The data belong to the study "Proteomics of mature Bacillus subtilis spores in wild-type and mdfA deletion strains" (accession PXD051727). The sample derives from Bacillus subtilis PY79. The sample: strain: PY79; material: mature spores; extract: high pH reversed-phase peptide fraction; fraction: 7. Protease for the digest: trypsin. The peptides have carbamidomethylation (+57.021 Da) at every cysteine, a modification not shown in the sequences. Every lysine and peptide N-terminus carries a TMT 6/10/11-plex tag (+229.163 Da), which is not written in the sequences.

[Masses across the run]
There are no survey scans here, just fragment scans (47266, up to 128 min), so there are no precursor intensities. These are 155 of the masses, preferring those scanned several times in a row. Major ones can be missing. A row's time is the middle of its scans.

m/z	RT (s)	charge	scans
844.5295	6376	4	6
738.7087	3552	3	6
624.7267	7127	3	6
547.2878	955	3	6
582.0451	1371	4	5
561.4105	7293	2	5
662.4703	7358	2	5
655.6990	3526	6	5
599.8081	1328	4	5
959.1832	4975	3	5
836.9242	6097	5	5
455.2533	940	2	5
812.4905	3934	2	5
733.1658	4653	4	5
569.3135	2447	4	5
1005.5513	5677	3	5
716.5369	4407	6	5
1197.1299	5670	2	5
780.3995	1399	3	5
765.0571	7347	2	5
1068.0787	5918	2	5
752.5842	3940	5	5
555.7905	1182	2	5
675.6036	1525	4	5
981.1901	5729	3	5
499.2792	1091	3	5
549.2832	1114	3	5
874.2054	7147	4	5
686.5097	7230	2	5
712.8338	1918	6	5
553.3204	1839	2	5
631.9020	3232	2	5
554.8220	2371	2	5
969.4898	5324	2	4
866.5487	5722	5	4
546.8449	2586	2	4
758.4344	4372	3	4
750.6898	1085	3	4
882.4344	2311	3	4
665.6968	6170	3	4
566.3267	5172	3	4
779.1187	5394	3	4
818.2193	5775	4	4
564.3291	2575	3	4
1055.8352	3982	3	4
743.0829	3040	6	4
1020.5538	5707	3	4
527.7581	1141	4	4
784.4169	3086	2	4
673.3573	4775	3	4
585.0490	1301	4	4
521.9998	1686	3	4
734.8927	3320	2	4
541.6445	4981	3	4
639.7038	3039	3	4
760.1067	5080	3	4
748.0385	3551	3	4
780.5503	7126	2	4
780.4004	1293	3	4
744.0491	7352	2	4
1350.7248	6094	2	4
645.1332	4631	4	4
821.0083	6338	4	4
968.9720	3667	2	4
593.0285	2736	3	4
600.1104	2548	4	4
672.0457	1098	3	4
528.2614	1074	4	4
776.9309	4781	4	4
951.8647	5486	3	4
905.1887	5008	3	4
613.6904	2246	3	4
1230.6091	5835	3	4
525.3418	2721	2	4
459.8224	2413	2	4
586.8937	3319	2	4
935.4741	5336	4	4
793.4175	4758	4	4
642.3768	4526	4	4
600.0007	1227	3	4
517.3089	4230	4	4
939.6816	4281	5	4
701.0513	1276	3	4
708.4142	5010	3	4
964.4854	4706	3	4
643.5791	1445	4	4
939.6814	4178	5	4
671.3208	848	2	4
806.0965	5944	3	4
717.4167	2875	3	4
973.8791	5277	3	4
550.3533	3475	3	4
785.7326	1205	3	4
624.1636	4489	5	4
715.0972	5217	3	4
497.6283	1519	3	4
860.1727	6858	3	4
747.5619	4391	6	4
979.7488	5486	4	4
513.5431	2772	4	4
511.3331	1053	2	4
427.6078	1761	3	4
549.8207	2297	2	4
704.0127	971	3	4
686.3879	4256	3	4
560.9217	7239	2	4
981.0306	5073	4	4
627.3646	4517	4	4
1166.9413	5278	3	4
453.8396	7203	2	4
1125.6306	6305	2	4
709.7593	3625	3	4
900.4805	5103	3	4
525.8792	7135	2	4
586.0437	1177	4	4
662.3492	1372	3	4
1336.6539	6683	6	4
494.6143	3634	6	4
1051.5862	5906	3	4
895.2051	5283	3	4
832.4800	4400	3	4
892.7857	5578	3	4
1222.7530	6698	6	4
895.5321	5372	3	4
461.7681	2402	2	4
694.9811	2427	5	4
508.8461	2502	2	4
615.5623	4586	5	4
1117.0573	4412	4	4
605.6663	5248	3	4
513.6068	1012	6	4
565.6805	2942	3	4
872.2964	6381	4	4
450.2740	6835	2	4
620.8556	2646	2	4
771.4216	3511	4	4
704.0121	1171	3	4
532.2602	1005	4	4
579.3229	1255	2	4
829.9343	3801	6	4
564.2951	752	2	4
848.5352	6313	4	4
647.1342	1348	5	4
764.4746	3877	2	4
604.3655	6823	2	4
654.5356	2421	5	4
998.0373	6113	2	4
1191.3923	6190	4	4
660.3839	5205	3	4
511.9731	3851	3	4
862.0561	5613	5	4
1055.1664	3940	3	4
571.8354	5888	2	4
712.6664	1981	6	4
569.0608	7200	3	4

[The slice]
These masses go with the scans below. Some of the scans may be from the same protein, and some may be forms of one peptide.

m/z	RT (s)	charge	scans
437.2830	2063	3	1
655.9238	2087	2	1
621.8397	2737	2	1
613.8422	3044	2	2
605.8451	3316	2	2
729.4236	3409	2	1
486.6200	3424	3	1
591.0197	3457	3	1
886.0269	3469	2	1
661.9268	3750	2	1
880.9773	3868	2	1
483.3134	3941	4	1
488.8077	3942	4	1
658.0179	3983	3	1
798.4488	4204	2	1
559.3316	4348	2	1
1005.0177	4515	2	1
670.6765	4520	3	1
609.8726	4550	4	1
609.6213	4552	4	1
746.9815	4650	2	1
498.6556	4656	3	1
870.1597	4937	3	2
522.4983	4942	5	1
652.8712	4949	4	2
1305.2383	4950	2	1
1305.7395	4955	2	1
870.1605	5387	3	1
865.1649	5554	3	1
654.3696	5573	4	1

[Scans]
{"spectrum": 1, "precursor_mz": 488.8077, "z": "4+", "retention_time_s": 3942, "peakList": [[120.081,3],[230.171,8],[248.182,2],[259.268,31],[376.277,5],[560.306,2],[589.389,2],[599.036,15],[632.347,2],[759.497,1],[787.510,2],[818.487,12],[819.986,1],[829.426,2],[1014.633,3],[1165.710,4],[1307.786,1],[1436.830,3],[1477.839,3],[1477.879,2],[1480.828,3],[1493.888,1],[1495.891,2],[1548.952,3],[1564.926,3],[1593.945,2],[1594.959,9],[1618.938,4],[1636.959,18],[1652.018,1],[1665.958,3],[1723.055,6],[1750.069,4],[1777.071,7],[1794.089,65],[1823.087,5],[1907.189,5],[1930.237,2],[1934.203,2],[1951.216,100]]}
Ranking: unassigned

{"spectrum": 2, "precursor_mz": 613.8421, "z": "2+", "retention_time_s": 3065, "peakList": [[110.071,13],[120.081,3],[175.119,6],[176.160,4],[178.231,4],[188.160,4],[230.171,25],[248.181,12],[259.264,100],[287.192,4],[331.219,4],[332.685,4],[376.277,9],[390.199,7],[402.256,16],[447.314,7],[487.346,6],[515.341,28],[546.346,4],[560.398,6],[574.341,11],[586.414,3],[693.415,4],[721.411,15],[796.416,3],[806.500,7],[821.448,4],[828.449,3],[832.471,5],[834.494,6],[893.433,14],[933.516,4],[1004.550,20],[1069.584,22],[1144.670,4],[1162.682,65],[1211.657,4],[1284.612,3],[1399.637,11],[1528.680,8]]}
Ranking:
- TSGVFIM(+15.99)AR [90%]
Matched peaks: immonium F 120.08 | y_1 175.12 | whole tag 230.17 | b_1 331.22 | a_4 546.35 | b_4 574.34 | a_5 693.42 | b_5 721.41 | a_6 806.50 | y_8-CH4SO 832.47 | b_6 834.49

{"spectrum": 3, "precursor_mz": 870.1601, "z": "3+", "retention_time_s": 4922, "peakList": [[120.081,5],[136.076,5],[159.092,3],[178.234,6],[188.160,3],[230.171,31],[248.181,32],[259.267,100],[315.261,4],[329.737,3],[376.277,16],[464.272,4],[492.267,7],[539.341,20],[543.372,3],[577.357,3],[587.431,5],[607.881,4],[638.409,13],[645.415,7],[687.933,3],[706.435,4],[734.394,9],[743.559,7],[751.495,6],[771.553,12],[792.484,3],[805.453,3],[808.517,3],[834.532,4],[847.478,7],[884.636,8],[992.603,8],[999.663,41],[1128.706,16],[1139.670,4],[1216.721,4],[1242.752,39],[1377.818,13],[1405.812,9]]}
Ranking:
- KALLDENYFGTM(+15.99)LVYK [99%]
Matched peaks: immonium F 120.08 | immonium Y 136.08 | whole tag 230.17 | b_2++ 329.74 | y_1 376.28 | y_2 539.34 | b_1 587.43 | y_3 638.41 | a_3 743.56 | y_4 751.50 | b_3 771.55 | b_10++ 805.45 | y_5-CH4SO 834.53 | b_4 884.64 | y_7-CH4SO 992.60 | b_5 999.66 | b_6 1128.71 | y_8-CH4SO 1139.67 | b_7 1242.75 | a_8 1377.82 | b_8 1405.81

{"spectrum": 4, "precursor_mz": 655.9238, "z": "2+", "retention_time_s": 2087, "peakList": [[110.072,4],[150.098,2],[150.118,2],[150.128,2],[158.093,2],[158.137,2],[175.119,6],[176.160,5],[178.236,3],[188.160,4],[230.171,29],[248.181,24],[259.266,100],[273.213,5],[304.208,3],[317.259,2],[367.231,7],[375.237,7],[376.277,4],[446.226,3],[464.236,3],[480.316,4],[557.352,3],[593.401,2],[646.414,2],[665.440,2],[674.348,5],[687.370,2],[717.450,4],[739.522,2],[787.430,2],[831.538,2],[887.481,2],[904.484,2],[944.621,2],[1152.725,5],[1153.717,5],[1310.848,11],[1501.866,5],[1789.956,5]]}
Ranking:
- HLLAAQAK picked at isotope +1 [80%]
- something unlisted [20%]
Matched peaks: immonium H 110.07 | whole tag 230.17 | b_1 367.23 | y_1 376.28 | b_2 480.32 | b_3 593.40 | y_4 646.41 | y_5 717.45

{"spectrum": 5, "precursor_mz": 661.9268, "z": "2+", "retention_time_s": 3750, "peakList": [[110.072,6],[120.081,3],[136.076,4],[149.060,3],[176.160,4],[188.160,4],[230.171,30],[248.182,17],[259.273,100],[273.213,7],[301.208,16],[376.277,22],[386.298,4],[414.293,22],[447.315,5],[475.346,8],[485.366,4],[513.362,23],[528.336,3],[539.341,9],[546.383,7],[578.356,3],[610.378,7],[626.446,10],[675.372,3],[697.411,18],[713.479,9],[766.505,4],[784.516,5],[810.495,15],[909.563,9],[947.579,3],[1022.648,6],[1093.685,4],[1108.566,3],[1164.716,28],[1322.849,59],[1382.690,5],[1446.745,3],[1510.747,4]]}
Ranking:
- ALVISAYK [99%]
Matched peaks: immonium Y 136.08 | whole tag 230.17 | a_1 273.21 | b_1 301.21 | y_1 376.28 | a_2 386.30 | b_2 414.29 | a_3 485.37 | b_3 513.36 | y_2 539.34 | y_3 610.38 | b_4 626.45 | y_4 697.41 | b_5 713.48 | b_6-H2O 766.51 | b_6 784.52 | y_5 810.50 | y_6 909.56 | b_7 947.58 | y_7 1022.65 | precursor 1322.85

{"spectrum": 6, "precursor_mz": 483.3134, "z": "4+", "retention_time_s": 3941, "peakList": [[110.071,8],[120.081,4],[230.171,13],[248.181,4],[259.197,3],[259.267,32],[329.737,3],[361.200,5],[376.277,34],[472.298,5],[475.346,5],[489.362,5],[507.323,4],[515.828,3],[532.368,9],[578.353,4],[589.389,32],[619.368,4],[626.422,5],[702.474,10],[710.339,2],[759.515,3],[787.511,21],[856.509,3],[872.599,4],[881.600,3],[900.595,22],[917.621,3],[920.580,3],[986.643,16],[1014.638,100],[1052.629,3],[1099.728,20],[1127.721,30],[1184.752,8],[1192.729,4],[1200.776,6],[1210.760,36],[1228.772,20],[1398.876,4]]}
Ranking:
- AKELNLTLGGVK [99%]
Matched peaks: whole tag 230.17 | b_2++ 329.74 | y_1 376.28 | y_2 475.35 | y_8++ 515.83 | y_3 532.37 | y_4 589.39 | y_5 702.47 | a_3 759.52 | b_3 787.51 | a_4 872.60 | b_4 900.60 | a_5 986.64 | b_5 1014.64 | a_6 1099.73 | b_6 1127.72 | a_7 1200.78 | b_7-H2O 1210.76 | b_7 1228.77 | b_9 1398.88

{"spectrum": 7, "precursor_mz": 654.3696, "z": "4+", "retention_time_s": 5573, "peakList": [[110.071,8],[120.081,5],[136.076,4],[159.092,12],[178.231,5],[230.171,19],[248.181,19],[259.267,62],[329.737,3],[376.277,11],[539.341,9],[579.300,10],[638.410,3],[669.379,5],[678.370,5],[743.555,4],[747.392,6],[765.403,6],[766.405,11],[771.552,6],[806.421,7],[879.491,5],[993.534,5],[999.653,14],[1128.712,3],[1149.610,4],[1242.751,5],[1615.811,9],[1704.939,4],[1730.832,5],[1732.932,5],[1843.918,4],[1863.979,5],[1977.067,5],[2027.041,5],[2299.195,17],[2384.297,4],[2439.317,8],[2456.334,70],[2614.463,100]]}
Ranking: no reliable match

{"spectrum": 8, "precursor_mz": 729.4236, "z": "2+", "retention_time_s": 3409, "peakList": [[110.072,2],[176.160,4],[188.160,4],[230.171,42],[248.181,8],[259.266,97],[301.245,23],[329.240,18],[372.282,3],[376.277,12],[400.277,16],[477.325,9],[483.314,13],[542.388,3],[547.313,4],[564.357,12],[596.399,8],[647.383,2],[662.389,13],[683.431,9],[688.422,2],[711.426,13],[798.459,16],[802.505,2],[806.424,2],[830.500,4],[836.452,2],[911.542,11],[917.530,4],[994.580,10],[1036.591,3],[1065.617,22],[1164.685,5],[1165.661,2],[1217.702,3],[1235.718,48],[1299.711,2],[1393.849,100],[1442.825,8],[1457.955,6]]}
Ranking:
- VAM(+15.99)LSFSTK [99%]
Matched peaks: whole tag 230.17 | a_1 301.25 | b_1 329.24 | a_2 372.28 | y_1 376.28 | b_2 400.28 | y_2 477.33 | b_3-CH4SO 483.31 | b_3 547.31 | y_3 564.36 | b_4-CH4SO 596.40 | b_5-CH4SO 683.43 | y_4 711.43 | y_5 798.46 | b_6-CH4SO 830.50 | y_6 911.54 | b_7-CH4SO 917.53 | y_7-CH4SO 994.58 | y_8-CH4SO 1065.62

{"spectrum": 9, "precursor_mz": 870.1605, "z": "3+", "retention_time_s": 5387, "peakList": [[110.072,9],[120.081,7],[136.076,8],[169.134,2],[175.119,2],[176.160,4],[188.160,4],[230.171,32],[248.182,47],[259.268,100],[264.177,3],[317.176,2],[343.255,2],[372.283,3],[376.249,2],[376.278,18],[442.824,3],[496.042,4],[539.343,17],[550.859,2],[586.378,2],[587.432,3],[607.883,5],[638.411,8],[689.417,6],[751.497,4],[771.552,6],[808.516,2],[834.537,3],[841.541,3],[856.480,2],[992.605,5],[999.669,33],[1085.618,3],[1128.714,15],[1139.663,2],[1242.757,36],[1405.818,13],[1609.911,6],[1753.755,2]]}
Same precursor as scan 3, but 8 min later. Shared peaks include scan 3's b_5, b_6, b_7, b_8, y_1, y_2, y_3 and y_4.
Ranking:
- KALLDENYFGTM(+15.99)LVYK [99%]
Matched peaks: immonium F 120.08 | immonium Y 136.08 | whole tag 230.17 | y_4++ 376.25 | y_1 376.28 | b_4++ 442.82 | y_2 539.34 | b_1 587.43 | y_3 638.41 | y_4 751.50 | b_3 771.55 | y_5-CH4SO 834.54 | y_7-CH4SO 992.61 | b_5 999.67 | b_6 1128.71 | b_7 1242.76 | b_8 1405.82 | b_10 1609.91

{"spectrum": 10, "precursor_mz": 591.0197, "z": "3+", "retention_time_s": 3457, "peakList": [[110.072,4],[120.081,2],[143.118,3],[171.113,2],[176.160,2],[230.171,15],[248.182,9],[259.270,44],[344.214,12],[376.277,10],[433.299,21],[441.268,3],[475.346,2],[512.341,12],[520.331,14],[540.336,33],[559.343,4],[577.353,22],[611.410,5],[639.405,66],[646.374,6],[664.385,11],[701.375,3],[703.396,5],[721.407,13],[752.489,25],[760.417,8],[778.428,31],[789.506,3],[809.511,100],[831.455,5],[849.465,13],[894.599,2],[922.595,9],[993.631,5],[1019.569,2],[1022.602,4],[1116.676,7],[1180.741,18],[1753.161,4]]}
Ranking:
- NPVVIGIAGGSGSGK [99%]
Matched peaks: internal IG-CO 143.12 | internal IG 171.11 | whole tag 230.17 | b_1 344.21 | y_1 376.28 | y_2 433.30 | b_2 441.27 | a_3 512.34 | y_3 520.33 | b_3 540.34 | y_4-H2O 559.34 | y_4 577.35 | a_4 611.41 | b_4 639.41 | y_5-H2O 646.37 | y_5 664.39 | y_6-H2O 703.40 | y_6 721.41 | b_5 752.49 | y_7-H2O 760.42 | y_7 778.43 | b_6 809.51 | y_8-H2O 831.46 | y_8 849.47 | a_7 894.60 | b_7 922.60 | b_8 993.63 | y_10 1019.57

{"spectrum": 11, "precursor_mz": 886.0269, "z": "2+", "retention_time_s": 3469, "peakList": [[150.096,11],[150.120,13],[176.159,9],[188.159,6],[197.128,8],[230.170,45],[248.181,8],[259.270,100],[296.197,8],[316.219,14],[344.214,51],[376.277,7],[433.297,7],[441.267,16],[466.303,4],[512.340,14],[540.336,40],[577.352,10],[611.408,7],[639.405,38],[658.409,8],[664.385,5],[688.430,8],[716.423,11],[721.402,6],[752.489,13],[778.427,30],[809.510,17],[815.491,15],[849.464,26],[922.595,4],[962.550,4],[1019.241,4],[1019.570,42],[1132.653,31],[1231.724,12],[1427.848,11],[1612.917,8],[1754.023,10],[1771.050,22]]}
Same neutral mass as scan 10, in a different charge state and at about the same time. The peaks in common include scan 10's y_1, y_2, y_4, y_5, y_6, y_7, y_8 and y_10.
Ranking:
- NPVVIGIAGGSGSGK [99%]
Matched peaks: internal PV 197.13 | whole tag 230.17 | internal PVV 296.20 | a_1 316.22 | b_1 344.21 | y_1 376.28 | y_2 433.30 | b_2 441.27 | internal PVVIG 466.30 | a_3 512.34 | b_3 540.34 | y_4 577.35 | a_4 611.41 | b_4 639.41 | y_5 664.39 | y_6 721.40 | b_5 752.49 | y_7 778.43 | b_6 809.51 | y_8 849.46 | b_7 922.60 | y_9 962.55 | y_10 1019.57 | y_11 1132.65 | y_12 1231.72 | y_14 1427.85 | precursor 1771.05

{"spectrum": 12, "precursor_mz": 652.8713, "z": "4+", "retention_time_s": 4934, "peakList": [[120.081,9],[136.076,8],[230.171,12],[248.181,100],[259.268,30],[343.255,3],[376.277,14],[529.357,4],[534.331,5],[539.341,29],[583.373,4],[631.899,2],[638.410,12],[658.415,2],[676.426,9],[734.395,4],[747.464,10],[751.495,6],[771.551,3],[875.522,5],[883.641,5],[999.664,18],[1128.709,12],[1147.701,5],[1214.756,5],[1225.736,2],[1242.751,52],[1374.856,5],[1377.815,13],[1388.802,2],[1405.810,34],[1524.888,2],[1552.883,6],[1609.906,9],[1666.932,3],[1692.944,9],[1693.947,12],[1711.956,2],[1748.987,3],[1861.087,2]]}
Same neutral mass as scan 3, in a different charge state and at about the same time. Shared peaks include scan 3's b_5, b_6, b_7, b_8, y_1, y_2, y_3 and y_4.
Ranking:
- KALLDENYFGTM(+15.99)LVYK [99%]
Matched peaks: immonium F 120.08 | immonium Y 136.08 | whole tag 230.17 | y_1 376.28 | y_2 539.34 | y_3 638.41 | y_4 751.50 | b_3 771.55 | b_5 999.66 | b_6 1128.71 | a_7 1214.76 | b_7 1242.75 | a_8 1377.82 | b_8 1405.81 | a_9 1524.89 | b_9 1552.88 | b_10 1609.91 | b_11-H2O 1692.94 | b_11-H2O 13C 1693.95

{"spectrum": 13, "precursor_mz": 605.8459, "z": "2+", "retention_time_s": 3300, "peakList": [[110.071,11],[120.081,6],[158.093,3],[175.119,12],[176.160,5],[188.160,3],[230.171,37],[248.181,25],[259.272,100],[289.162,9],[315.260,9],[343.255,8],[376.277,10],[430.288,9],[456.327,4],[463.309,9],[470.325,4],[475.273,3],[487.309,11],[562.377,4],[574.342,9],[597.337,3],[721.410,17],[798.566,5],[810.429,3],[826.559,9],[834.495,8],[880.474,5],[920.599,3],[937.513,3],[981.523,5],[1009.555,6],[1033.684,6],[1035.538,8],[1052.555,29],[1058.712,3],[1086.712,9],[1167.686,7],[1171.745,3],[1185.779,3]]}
Relative to scan 2, this peptide measures about 15.99 Da lighter. Recurring here: scan 2's b_4, b_5, b_6 and y_1.
Ranking:
- TSGVFIMAR [99%]
Matched peaks: immonium F 120.08 | y_1-NH3 158.09 | y_1 175.12 | whole tag 230.17 | b_3 475.27 | b_4 574.34 | precursor-NH3++ 597.34 | b_5 721.41 | b_6 834.50 | y_8 880.47

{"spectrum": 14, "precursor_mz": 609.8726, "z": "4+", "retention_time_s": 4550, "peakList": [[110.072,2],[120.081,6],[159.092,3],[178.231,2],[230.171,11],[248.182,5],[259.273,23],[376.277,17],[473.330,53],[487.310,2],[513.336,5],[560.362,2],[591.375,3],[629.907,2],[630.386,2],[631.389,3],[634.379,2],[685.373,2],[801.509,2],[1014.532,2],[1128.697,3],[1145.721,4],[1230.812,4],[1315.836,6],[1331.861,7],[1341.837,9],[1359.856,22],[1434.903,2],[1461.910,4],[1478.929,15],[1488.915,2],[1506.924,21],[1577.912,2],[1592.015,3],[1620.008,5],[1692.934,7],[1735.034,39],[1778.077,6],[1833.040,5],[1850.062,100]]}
Ranking:
- YKRPAAITFLDDIPK picked at isotope +1 [99%]
Matched peaks: immonium F 120.08 | whole tag 230.17 | y_1 376.28 | y_2 473.33 | b_7++ 629.91 | b_10-H2O++ 801.51 | b_6-NH3 1128.70 | b_6 1145.72 | a_8 1331.86 | b_8-H2O 1341.84 | b_8 1359.86 | a_9 1478.93 | b_9-H2O 1488.92 | b_9 1506.92 | a_10 1592.02 | b_10 1620.01 | b_11 1735.03 | b_12-NH3 1833.04 | b_12 1850.06

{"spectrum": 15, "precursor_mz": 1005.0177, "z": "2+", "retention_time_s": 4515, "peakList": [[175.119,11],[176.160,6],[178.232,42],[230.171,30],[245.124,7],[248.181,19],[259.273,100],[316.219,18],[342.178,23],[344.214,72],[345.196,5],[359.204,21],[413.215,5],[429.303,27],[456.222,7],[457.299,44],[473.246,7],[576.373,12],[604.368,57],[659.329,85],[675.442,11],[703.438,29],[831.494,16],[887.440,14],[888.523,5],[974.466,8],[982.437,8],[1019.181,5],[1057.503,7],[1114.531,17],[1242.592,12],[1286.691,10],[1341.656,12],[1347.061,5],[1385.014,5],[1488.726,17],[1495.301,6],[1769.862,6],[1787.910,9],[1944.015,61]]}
Ranking:
- NIFVQGM(+15.99)SLDWNPSR [90%]
Matched peaks: y_1 175.12 | whole tag 230.17 | y_2-NH3 245.12 | a_1 316.22 | y_3-NH3 342.18 | b_1 344.21 | y_3 359.20 | a_2 429.30 | y_4-NH3 456.22 | b_2 457.30 | y_4 473.25 | a_3 576.37 | b_3 604.37 | y_5 659.33 | a_4 675.44 | b_4 703.44 | b_5 831.49 | y_7 887.44 | b_6 888.52 | y_8 974.47 | y_9-CH4SO 1057.50 | y_10-CH4SO 1114.53 | y_11-CH4SO 1242.59 | b_10-CH4SO 1286.69 | y_12-CH4SO 1341.66 | y_13-CH4SO 1488.73

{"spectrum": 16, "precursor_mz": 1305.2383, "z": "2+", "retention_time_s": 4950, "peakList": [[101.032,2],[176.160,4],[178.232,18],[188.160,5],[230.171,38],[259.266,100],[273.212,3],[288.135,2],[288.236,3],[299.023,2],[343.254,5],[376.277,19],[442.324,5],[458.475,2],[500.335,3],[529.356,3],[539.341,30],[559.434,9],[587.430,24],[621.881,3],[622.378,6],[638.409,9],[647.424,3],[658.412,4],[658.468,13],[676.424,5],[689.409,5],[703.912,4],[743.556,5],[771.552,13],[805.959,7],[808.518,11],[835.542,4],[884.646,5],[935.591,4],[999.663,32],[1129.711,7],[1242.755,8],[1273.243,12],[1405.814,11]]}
Ranking:
- KALLDENYFGTM(+15.99)LVYK picked at isotope +1 [99%]
Matched peaks: whole tag 230.17 | y_1 376.28 | y_2 539.34 | a_1 559.43 | b_1 587.43 | y_3 638.41 | b_2 658.47 | a_3 743.56 | b_3 771.55 | b_5 999.66 | b_7 1242.76 | b_8 1405.81

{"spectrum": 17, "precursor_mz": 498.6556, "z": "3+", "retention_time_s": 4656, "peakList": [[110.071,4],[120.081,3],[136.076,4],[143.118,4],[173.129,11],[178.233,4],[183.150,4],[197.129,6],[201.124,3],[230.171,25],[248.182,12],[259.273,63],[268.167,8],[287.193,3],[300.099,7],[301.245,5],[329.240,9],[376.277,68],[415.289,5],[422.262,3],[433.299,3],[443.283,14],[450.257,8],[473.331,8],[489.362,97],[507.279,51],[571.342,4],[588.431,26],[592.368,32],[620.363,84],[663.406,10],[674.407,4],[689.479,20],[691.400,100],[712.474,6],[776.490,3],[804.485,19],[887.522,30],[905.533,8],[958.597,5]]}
Ranking:
- GYGIALTVIK picked at isotope +1 [99%]
Matched peaks: immonium Y 136.08 | internal TV-CO 173.13 | internal TV 201.12 | whole tag 230.17 | b_1 287.19 | y_1 376.28 | a_2 422.26 | b_2 450.26 | y_2 489.36 | b_3 507.28 | y_3 588.43 | a_4 592.37 | b_4 620.36 | a_5 663.41 | y_4 689.48 | b_5 691.40 | a_6 776.49 | b_6 804.49 | b_7-H2O 887.52 | b_7 905.53

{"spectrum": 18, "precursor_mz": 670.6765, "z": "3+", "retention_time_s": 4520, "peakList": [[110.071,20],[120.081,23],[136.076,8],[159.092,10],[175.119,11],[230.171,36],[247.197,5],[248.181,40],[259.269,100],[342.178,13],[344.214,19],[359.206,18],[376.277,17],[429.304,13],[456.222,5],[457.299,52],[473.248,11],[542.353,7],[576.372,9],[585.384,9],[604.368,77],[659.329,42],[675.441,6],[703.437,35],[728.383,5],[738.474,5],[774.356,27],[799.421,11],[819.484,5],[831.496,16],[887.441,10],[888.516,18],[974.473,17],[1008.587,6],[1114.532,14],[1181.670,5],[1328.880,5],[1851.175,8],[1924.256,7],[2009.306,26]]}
Ranking:
- NIFVQGM(+15.99)SLDWNPSR picked at isotope +1 [99%]
Matched peaks: immonium F 120.08 | immonium W 159.09 | y_1 175.12 | whole tag 230.17 | y_3-NH3 342.18 | b_1 344.21 | y_3 359.21 | a_2 429.30 | y_4-NH3 456.22 | b_2 457.30 | y_4 473.25 | a_3 576.37 | b_3 604.37 | y_5 659.33 | a_4 675.44 | b_4 703.44 | y_6 774.36 | b_5 831.50 | y_7 887.44 | b_6 888.52 | y_8 974.47 | y_10-CH4SO 1114.53

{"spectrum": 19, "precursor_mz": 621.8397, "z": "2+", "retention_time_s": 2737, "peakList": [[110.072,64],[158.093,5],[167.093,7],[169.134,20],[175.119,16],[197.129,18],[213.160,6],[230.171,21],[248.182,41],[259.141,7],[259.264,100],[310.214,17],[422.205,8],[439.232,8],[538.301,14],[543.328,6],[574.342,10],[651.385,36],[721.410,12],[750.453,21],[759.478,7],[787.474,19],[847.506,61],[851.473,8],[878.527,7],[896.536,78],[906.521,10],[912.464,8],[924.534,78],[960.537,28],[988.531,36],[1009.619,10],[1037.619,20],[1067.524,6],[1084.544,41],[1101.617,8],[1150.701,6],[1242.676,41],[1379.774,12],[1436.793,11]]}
Ranking:
- TSGVFIM(+31.99)AR [40%]
- something unlisted [60%]
Matched peaks: y_1-NH3 158.09 | y_1 175.12 | whole tag 230.17 | b_4 574.34 | b_5 721.41 | y_8 912.46 | precursor 1242.68

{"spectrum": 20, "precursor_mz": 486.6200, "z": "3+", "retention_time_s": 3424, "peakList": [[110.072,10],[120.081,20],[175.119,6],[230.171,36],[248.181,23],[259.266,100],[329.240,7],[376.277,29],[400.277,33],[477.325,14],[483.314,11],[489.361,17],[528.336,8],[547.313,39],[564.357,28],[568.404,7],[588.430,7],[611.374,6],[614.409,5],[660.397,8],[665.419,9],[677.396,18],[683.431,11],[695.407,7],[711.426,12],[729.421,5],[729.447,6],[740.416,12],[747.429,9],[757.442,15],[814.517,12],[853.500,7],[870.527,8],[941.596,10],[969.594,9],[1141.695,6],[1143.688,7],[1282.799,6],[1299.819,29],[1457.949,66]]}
Same neutral mass as scan 8, at another charge and at about the same time. Shared peaks include that scan's b_1, b_2, b_3, y_1, y_2, y_3 and y_4.
Ranking:
- VAM(+15.99)LSFSTK [99%]
Matched peaks: immonium F 120.08 | whole tag 230.17 | b_1 329.24 | y_1 376.28 | b_2 400.28 | y_2 477.33 | b_3-CH4SO 483.31 | b_3 547.31 | y_3 564.36 | b_4 660.40 | b_5-CH4SO 683.43 | y_4 711.43 | b_5-H2O 729.42 | b_5 747.43
Probably co-isolated: LREELVLK, charge 3, m/z 486.65; its peaks: y_2 489.36 | y_3 588.43 | b_4 757.44 | b_5 870.53 | b_6 969.59

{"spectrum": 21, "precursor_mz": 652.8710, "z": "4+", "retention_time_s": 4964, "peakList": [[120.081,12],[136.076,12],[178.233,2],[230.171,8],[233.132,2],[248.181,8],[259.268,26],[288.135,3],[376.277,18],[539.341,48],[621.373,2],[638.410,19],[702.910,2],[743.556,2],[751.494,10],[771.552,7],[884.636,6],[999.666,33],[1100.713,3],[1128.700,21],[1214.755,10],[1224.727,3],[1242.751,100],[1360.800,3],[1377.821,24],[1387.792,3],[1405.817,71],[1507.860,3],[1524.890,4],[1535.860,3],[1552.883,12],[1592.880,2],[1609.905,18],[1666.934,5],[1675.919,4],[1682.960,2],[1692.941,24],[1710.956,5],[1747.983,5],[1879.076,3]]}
The same precursor as scan 12. The peaks in common include scan 12's b_7, b_8, b_9, b_10, y_1, y_2, y_3 and y_4.
Ranking:
- KALLDENYFGTM(+15.99)LVYK [99%]
Matched peaks: immonium F 120.08 | immonium Y 136.08 | whole tag 230.17 | y_1 376.28 | y_2 539.34 | y_3 638.41 | a_3 743.56 | y_4 751.49 | b_3 771.55 | b_4 884.64 | b_5 999.67 | a_6 1100.71 | b_6 1128.70 | a_7 1214.76 | b_7 1242.75 | a_8 1377.82 | b_8-H2O 1387.79 | b_8 1405.82 | a_9 1524.89 | b_9-NH3 1535.86 | b_9 1552.88 | b_10-NH3 1592.88 | b_10 1609.91 | a_11 1682.96 | b_11-H2O 1692.94 | b_11 1710.96

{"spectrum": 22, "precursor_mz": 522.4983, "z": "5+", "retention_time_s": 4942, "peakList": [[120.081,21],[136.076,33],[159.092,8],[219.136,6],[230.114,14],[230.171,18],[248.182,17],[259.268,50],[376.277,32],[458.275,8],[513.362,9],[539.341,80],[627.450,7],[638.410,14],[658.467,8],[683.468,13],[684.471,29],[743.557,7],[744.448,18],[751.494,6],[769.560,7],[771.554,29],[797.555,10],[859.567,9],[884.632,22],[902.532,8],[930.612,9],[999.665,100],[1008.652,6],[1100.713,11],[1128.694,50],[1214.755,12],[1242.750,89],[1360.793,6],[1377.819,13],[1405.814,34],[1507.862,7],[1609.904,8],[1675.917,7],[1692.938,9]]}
The same neutral mass as scan 21, in a different charge state and at about the same time. The peaks in common include that scan's b_5, b_7, b_8, b_10, y_1, y_2, y_3 and y_4.
Ranking:
- KALLDENYFGTM(+15.99)LVYK [99%]
Matched peaks: immonium F 120.08 | immonium Y 136.08 | whole tag 230.17 | y_1 376.28 | y_2 539.34 | y_3 638.41 | b_2 658.47 | a_3 743.56 | y_4 751.49 | b_3 771.55 | b_4 884.63 | b_5 999.67 | a_7 1214.76 | b_7 1242.75 | a_8 1377.82 | b_8 1405.81 | b_10 1609.90 | b_11-H2O 1692.94

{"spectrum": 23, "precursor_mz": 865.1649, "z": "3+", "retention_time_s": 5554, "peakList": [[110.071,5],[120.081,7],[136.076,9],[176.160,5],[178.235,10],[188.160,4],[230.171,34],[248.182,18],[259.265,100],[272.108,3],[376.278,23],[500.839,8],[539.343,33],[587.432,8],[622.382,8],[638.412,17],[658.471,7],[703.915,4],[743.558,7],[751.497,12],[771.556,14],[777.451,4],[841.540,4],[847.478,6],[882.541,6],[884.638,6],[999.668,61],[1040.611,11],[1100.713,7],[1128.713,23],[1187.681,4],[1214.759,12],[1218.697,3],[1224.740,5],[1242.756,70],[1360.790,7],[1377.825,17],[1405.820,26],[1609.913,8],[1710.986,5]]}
Ranking:
- KALLDENYFGTMLVYK picked at isotope +1 [99%]
Matched peaks: immonium F 120.08 | immonium Y 136.08 | whole tag 230.17 | y_1 376.28 | y_2 539.34 | b_1 587.43 | y_3 638.41 | b_2 658.47 | a_3 743.56 | y_4 751.50 | b_3 771.56 | b_11-NH3++ 847.48 | y_5 882.54 | b_4 884.64 | b_5 999.67 | y_7 1040.61 | a_6 1100.71 | b_6 1128.71 | y_8 1187.68 | a_7 1214.76 | b_7-H2O 1224.74 | b_7 1242.76 | a_8 1377.83 | b_8 1405.82 | b_10 1609.91

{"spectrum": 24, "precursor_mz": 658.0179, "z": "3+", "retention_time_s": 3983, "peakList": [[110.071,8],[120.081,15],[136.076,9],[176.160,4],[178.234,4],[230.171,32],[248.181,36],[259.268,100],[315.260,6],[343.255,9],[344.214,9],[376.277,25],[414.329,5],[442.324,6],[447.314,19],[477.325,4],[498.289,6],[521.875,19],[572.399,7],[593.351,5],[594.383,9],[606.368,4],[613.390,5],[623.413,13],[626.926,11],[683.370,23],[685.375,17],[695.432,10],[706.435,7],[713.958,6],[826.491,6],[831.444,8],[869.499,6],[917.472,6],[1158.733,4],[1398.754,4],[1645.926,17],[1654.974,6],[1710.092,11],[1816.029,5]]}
Ranking:
- NPGGQFSSCLTFAK [99%]
Matched peaks: immonium F 120.08 | whole tag 230.17 | b_1 344.21 | y_1 376.28 | y_2 447.31 | b_3 498.29 | y_3 594.38 | b_5 683.37 | y_4 695.43 | b_7 917.47

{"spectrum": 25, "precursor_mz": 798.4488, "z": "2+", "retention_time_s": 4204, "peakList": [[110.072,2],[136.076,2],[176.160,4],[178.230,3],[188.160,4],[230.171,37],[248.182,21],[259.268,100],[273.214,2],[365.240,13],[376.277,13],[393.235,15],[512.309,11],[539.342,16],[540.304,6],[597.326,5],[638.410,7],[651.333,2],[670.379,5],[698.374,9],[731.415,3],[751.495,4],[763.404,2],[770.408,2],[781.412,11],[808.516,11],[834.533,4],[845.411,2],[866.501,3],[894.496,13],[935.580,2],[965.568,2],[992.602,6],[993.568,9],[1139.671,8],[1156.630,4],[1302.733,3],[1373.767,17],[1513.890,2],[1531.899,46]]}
Compared with scan 21, this peptide measures about 1012.57 Da lighter. The peaks in common include scan 21's y_1, y_2, y_3 and y_4. Shifted by that mass: that scan's b_8 to 393.24 (b_1 here), b_9 to 540.30 (b_2 here), b_10 to 597.33 (b_3 here), b_11 to 698.37 (b_4 here).
Ranking:
- YFGTM(+15.99)LVYK [99%]
Matched peaks: immonium Y 136.08 | whole tag 230.17 | a_1 365.24 | y_1 376.28 | b_1 393.24 | a_2 512.31 | y_2 539.34 | b_2 540.30 | b_3 597.33 | y_3 638.41 | a_4 670.38 | b_4 698.37 | y_4 751.50 | b_5-CH4SO 781.41 | y_5-CH4SO 834.53 | b_5 845.41 | b_6-CH4SO 894.50 | y_6-CH4SO 935.58 | y_7-CH4SO 992.60 | b_7-CH4SO 993.57 | y_8-CH4SO 1139.67 | b_8-CH4SO 1156.63

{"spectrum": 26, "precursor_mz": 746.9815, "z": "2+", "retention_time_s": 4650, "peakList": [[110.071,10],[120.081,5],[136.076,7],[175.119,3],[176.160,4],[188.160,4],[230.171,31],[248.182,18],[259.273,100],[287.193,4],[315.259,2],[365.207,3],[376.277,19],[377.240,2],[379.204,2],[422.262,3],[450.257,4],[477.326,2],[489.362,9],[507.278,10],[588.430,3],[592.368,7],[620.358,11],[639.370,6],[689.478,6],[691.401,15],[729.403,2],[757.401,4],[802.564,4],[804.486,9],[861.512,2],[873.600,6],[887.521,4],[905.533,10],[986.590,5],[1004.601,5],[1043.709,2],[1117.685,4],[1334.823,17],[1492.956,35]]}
Ranking:
- GYGIALTVIK [99%]
Matched peaks: immonium Y 136.08 | whole tag 230.17 | b_1 287.19 | y_1 376.28 | a_2 422.26 | b_2 450.26 | y_2 489.36 | b_3 507.28 | y_3 588.43 | a_4 592.37 | b_4 620.36 | y_4 689.48 | b_5 691.40 | y_5 802.56 | b_6 804.49 | y_6 873.60 | b_7-H2O 887.52 | b_7 905.53 | b_8-H2O 986.59 | b_8 1004.60 | y_8 1043.71 | b_9 1117.69 | precursor 1492.96

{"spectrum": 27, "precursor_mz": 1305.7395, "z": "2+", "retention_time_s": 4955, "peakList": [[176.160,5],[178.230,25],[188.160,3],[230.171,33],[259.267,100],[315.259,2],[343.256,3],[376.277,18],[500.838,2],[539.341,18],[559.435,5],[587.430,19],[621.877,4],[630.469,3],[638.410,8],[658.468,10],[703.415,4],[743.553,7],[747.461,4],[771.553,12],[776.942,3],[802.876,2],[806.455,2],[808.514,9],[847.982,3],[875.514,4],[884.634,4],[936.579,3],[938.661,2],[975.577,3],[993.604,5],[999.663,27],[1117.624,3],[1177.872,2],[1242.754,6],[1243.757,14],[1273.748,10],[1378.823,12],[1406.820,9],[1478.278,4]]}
Ranking:
- KALLDENYFGTM(+15.99)LVYK picked at isotope +2 [99%]
Matched peaks: whole tag 230.17 | y_1 376.28 | y_2 539.34 | a_1 559.44 | b_1 587.43 | a_2 630.47 | y_3 638.41 | b_2 658.47 | b_8++ 703.42 | a_3 743.55 | b_3 771.55 | b_9++ 776.94 | b_4 884.63 | b_5 999.66 | b_7 1242.75 | b_7 13C 1243.76

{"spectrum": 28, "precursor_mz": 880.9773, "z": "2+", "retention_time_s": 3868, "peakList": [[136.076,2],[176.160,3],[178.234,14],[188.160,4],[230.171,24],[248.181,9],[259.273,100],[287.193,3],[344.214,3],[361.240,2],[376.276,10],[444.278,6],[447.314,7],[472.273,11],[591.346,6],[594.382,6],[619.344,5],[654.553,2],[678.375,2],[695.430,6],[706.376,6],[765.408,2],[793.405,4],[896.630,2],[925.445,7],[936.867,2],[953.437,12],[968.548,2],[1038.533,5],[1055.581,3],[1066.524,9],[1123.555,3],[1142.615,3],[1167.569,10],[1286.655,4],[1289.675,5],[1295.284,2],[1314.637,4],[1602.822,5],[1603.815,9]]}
Compared with scan 24, the neutral mass is about 211.09 Da lighter. Recurring here: scan 24's y_1, y_2, y_3 and y_4. Shifted by that mass: scan 24's b_3 to 287.19 (b_1 here), b_5 to 472.27 (b_3 here), b_7 to 706.38 (b_5 here).
Ranking:
- GGQFSSCLTFAK [99%]
Matched peaks: whole tag 230.17 | b_1 287.19 | b_2 344.21 | y_1 376.28 | a_3 444.28 | y_2 447.31 | b_3 472.27 | a_4 591.35 | y_3 594.38 | b_4 619.34 | a_5 678.38 | y_4 695.43 | b_5 706.38 | a_6 765.41 | b_6 793.41 | a_7 925.45 | b_7 953.44 | y_6 968.55 | a_8 1038.53 | y_7 1055.58 | b_8 1066.52 | y_8 1142.62 | b_9 1167.57 | y_9 1289.68 | b_10 1314.64

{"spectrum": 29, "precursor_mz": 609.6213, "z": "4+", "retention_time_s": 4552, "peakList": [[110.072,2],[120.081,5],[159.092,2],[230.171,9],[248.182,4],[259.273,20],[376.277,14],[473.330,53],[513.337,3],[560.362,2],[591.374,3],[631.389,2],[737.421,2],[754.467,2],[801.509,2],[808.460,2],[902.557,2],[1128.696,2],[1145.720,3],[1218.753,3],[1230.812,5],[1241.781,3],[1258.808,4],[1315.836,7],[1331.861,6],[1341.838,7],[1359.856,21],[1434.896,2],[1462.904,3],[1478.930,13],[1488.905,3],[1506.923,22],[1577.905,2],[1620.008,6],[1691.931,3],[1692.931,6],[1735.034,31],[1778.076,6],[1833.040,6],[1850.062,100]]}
Ranking:
- YKRPAAITFLDDIPK [99%]
Matched peaks: immonium F 120.08 | whole tag 230.17 | y_1 376.28 | y_2 473.33 | b_10-H2O++ 801.51 | b_6-NH3 1128.70 | b_6 1145.72 | a_7 1230.81 | b_7-NH3 1241.78 | b_7 1258.81 | a_8 1331.86 | b_8-H2O 1341.84 | b_8 1359.86 | a_9 1478.93 | b_9-H2O 1488.91 | b_9 1506.92 | b_10 1620.01 | b_11 1735.03 | b_12-NH3 1833.04 | b_12 1850.06

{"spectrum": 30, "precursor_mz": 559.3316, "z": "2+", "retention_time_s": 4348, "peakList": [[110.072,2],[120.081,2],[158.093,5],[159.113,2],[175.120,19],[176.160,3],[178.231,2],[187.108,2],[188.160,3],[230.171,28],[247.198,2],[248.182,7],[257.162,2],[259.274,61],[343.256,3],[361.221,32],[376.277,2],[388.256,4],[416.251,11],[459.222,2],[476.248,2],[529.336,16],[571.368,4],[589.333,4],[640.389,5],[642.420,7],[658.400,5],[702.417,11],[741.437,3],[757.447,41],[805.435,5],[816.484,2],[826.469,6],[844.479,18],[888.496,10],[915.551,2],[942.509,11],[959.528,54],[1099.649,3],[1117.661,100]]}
Ranking:
- WLLDSVR [99%]
Matched peaks: y_1-NH3 158.09 | y_1 175.12 | whole tag 230.17 | y_2-NH3 257.16 | y_3 361.22 | a_1 388.26 | b_1 416.25 | y_4-NH3 459.22 | y_4 476.25 | b_2 529.34 | y_5 589.33 | b_3 642.42 | y_6 702.42 | b_4 757.45 | a_5 816.48 | b_5-H2O 826.47 | b_5 844.48 | precursor 1117.66

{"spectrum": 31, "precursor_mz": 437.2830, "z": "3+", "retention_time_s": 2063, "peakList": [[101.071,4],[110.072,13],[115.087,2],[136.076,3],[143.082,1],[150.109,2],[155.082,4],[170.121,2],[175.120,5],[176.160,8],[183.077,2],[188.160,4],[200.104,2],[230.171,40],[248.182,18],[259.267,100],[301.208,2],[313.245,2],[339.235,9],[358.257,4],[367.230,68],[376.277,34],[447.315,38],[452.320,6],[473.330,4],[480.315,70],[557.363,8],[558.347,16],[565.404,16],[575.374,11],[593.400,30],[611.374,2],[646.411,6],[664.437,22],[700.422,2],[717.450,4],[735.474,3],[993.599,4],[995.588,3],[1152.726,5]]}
Ranking:
- HLLAAQAK [99%]
Matched peaks: immonium Q 101.07 | immonium H 110.07 | internal AA-CO 115.09 | internal AA 143.08 | internal AQ 200.10 | whole tag 230.17 | a_1 339.24 | b_1 367.23 | y_1 376.28 | y_2 447.32 | a_2 452.32 | b_2 480.32 | y_3-H2O 557.36 | y_3-NH3 558.35 | a_3 565.40 | y_3 575.37 | b_3 593.40 | y_4 646.41 | b_4 664.44 | y_5-NH3 700.42 | y_5 717.45 | b_5 735.47

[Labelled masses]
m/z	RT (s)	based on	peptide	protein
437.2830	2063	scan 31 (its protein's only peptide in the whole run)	HLLAAQAK	yfmR (rests on one peptide)
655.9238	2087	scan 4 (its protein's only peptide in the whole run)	HLLAAQAK picked at isotope +1 (uncertain)	yfmR, if the peptide is right (rests on one peptide)
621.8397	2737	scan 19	TSGVFIM(+31.99)AR (only a guess)	pta, if the peptide is right
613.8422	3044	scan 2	TSGVFIM(+15.99)AR	pta
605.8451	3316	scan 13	TSGVFIMAR	pta
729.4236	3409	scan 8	VAM(+15.99)LSFSTK	pta
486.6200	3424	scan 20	VAM(+15.99)LSFSTK	pta
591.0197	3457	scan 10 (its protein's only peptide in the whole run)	NPVVIGIAGGSGSGK	udk (rests on one peptide)
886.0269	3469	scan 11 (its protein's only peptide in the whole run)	NPVVIGIAGGSGSGK	udk (rests on one peptide)
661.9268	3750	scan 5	ALVISAYK	yobO
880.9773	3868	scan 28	GGQFSSCLTFAK	yobO
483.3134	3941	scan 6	AKELNLTLGGVK	pta
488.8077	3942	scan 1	unassigned	-
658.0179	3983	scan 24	NPGGQFSSCLTFAK	yobO
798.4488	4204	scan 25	YFGTM(+15.99)LVYK	pta
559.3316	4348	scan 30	WLLDSVR	yobO
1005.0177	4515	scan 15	NIFVQGM(+15.99)SLDWNPSR	yobO
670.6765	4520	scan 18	NIFVQGM(+15.99)SLDWNPSR picked at isotope +1	yobO
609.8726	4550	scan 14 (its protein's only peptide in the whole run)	YKRPAAITFLDDIPK picked at isotope +1	lcfB (rests on one peptide)
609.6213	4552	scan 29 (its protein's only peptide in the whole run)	YKRPAAITFLDDIPK	lcfB (rests on one peptide)
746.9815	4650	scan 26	GYGIALTVIK	yobO
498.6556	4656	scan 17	GYGIALTVIK picked at isotope +1	yobO
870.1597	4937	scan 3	KALLDENYFGTM(+15.99)LVYK	pta
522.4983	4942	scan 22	KALLDENYFGTM(+15.99)LVYK	pta
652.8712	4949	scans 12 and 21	KALLDENYFGTM(+15.99)LVYK	pta
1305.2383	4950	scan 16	KALLDENYFGTM(+15.99)LVYK picked at isotope +1	pta
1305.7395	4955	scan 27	KALLDENYFGTM(+15.99)LVYK picked at isotope +2	pta
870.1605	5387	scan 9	KALLDENYFGTM(+15.99)LVYK	pta
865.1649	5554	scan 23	KALLDENYFGTMLVYK picked at isotope +1	pta
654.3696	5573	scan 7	unassigned	-

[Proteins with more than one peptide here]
- Scans 2, 3, 6, 8, 9, 12, 13, 16, 20, 21, 22, 23, 25 and 27: 5 peptides of Phosphate acetyltransferase (pta, P39646). These scans cover residues 57-68, 100-115, 149-157 and 198-206 of its 323 residues. Scan 19 may belong here too.
- Scans 5, 15, 17, 18, 24, 26, 28 and 30: 6 peptides of Putative phage-related protein YobO (yobO, O34433). These scans cover residues 165-179, 185-198, 383-390, 618-624 and 797-806 of its 806 residues.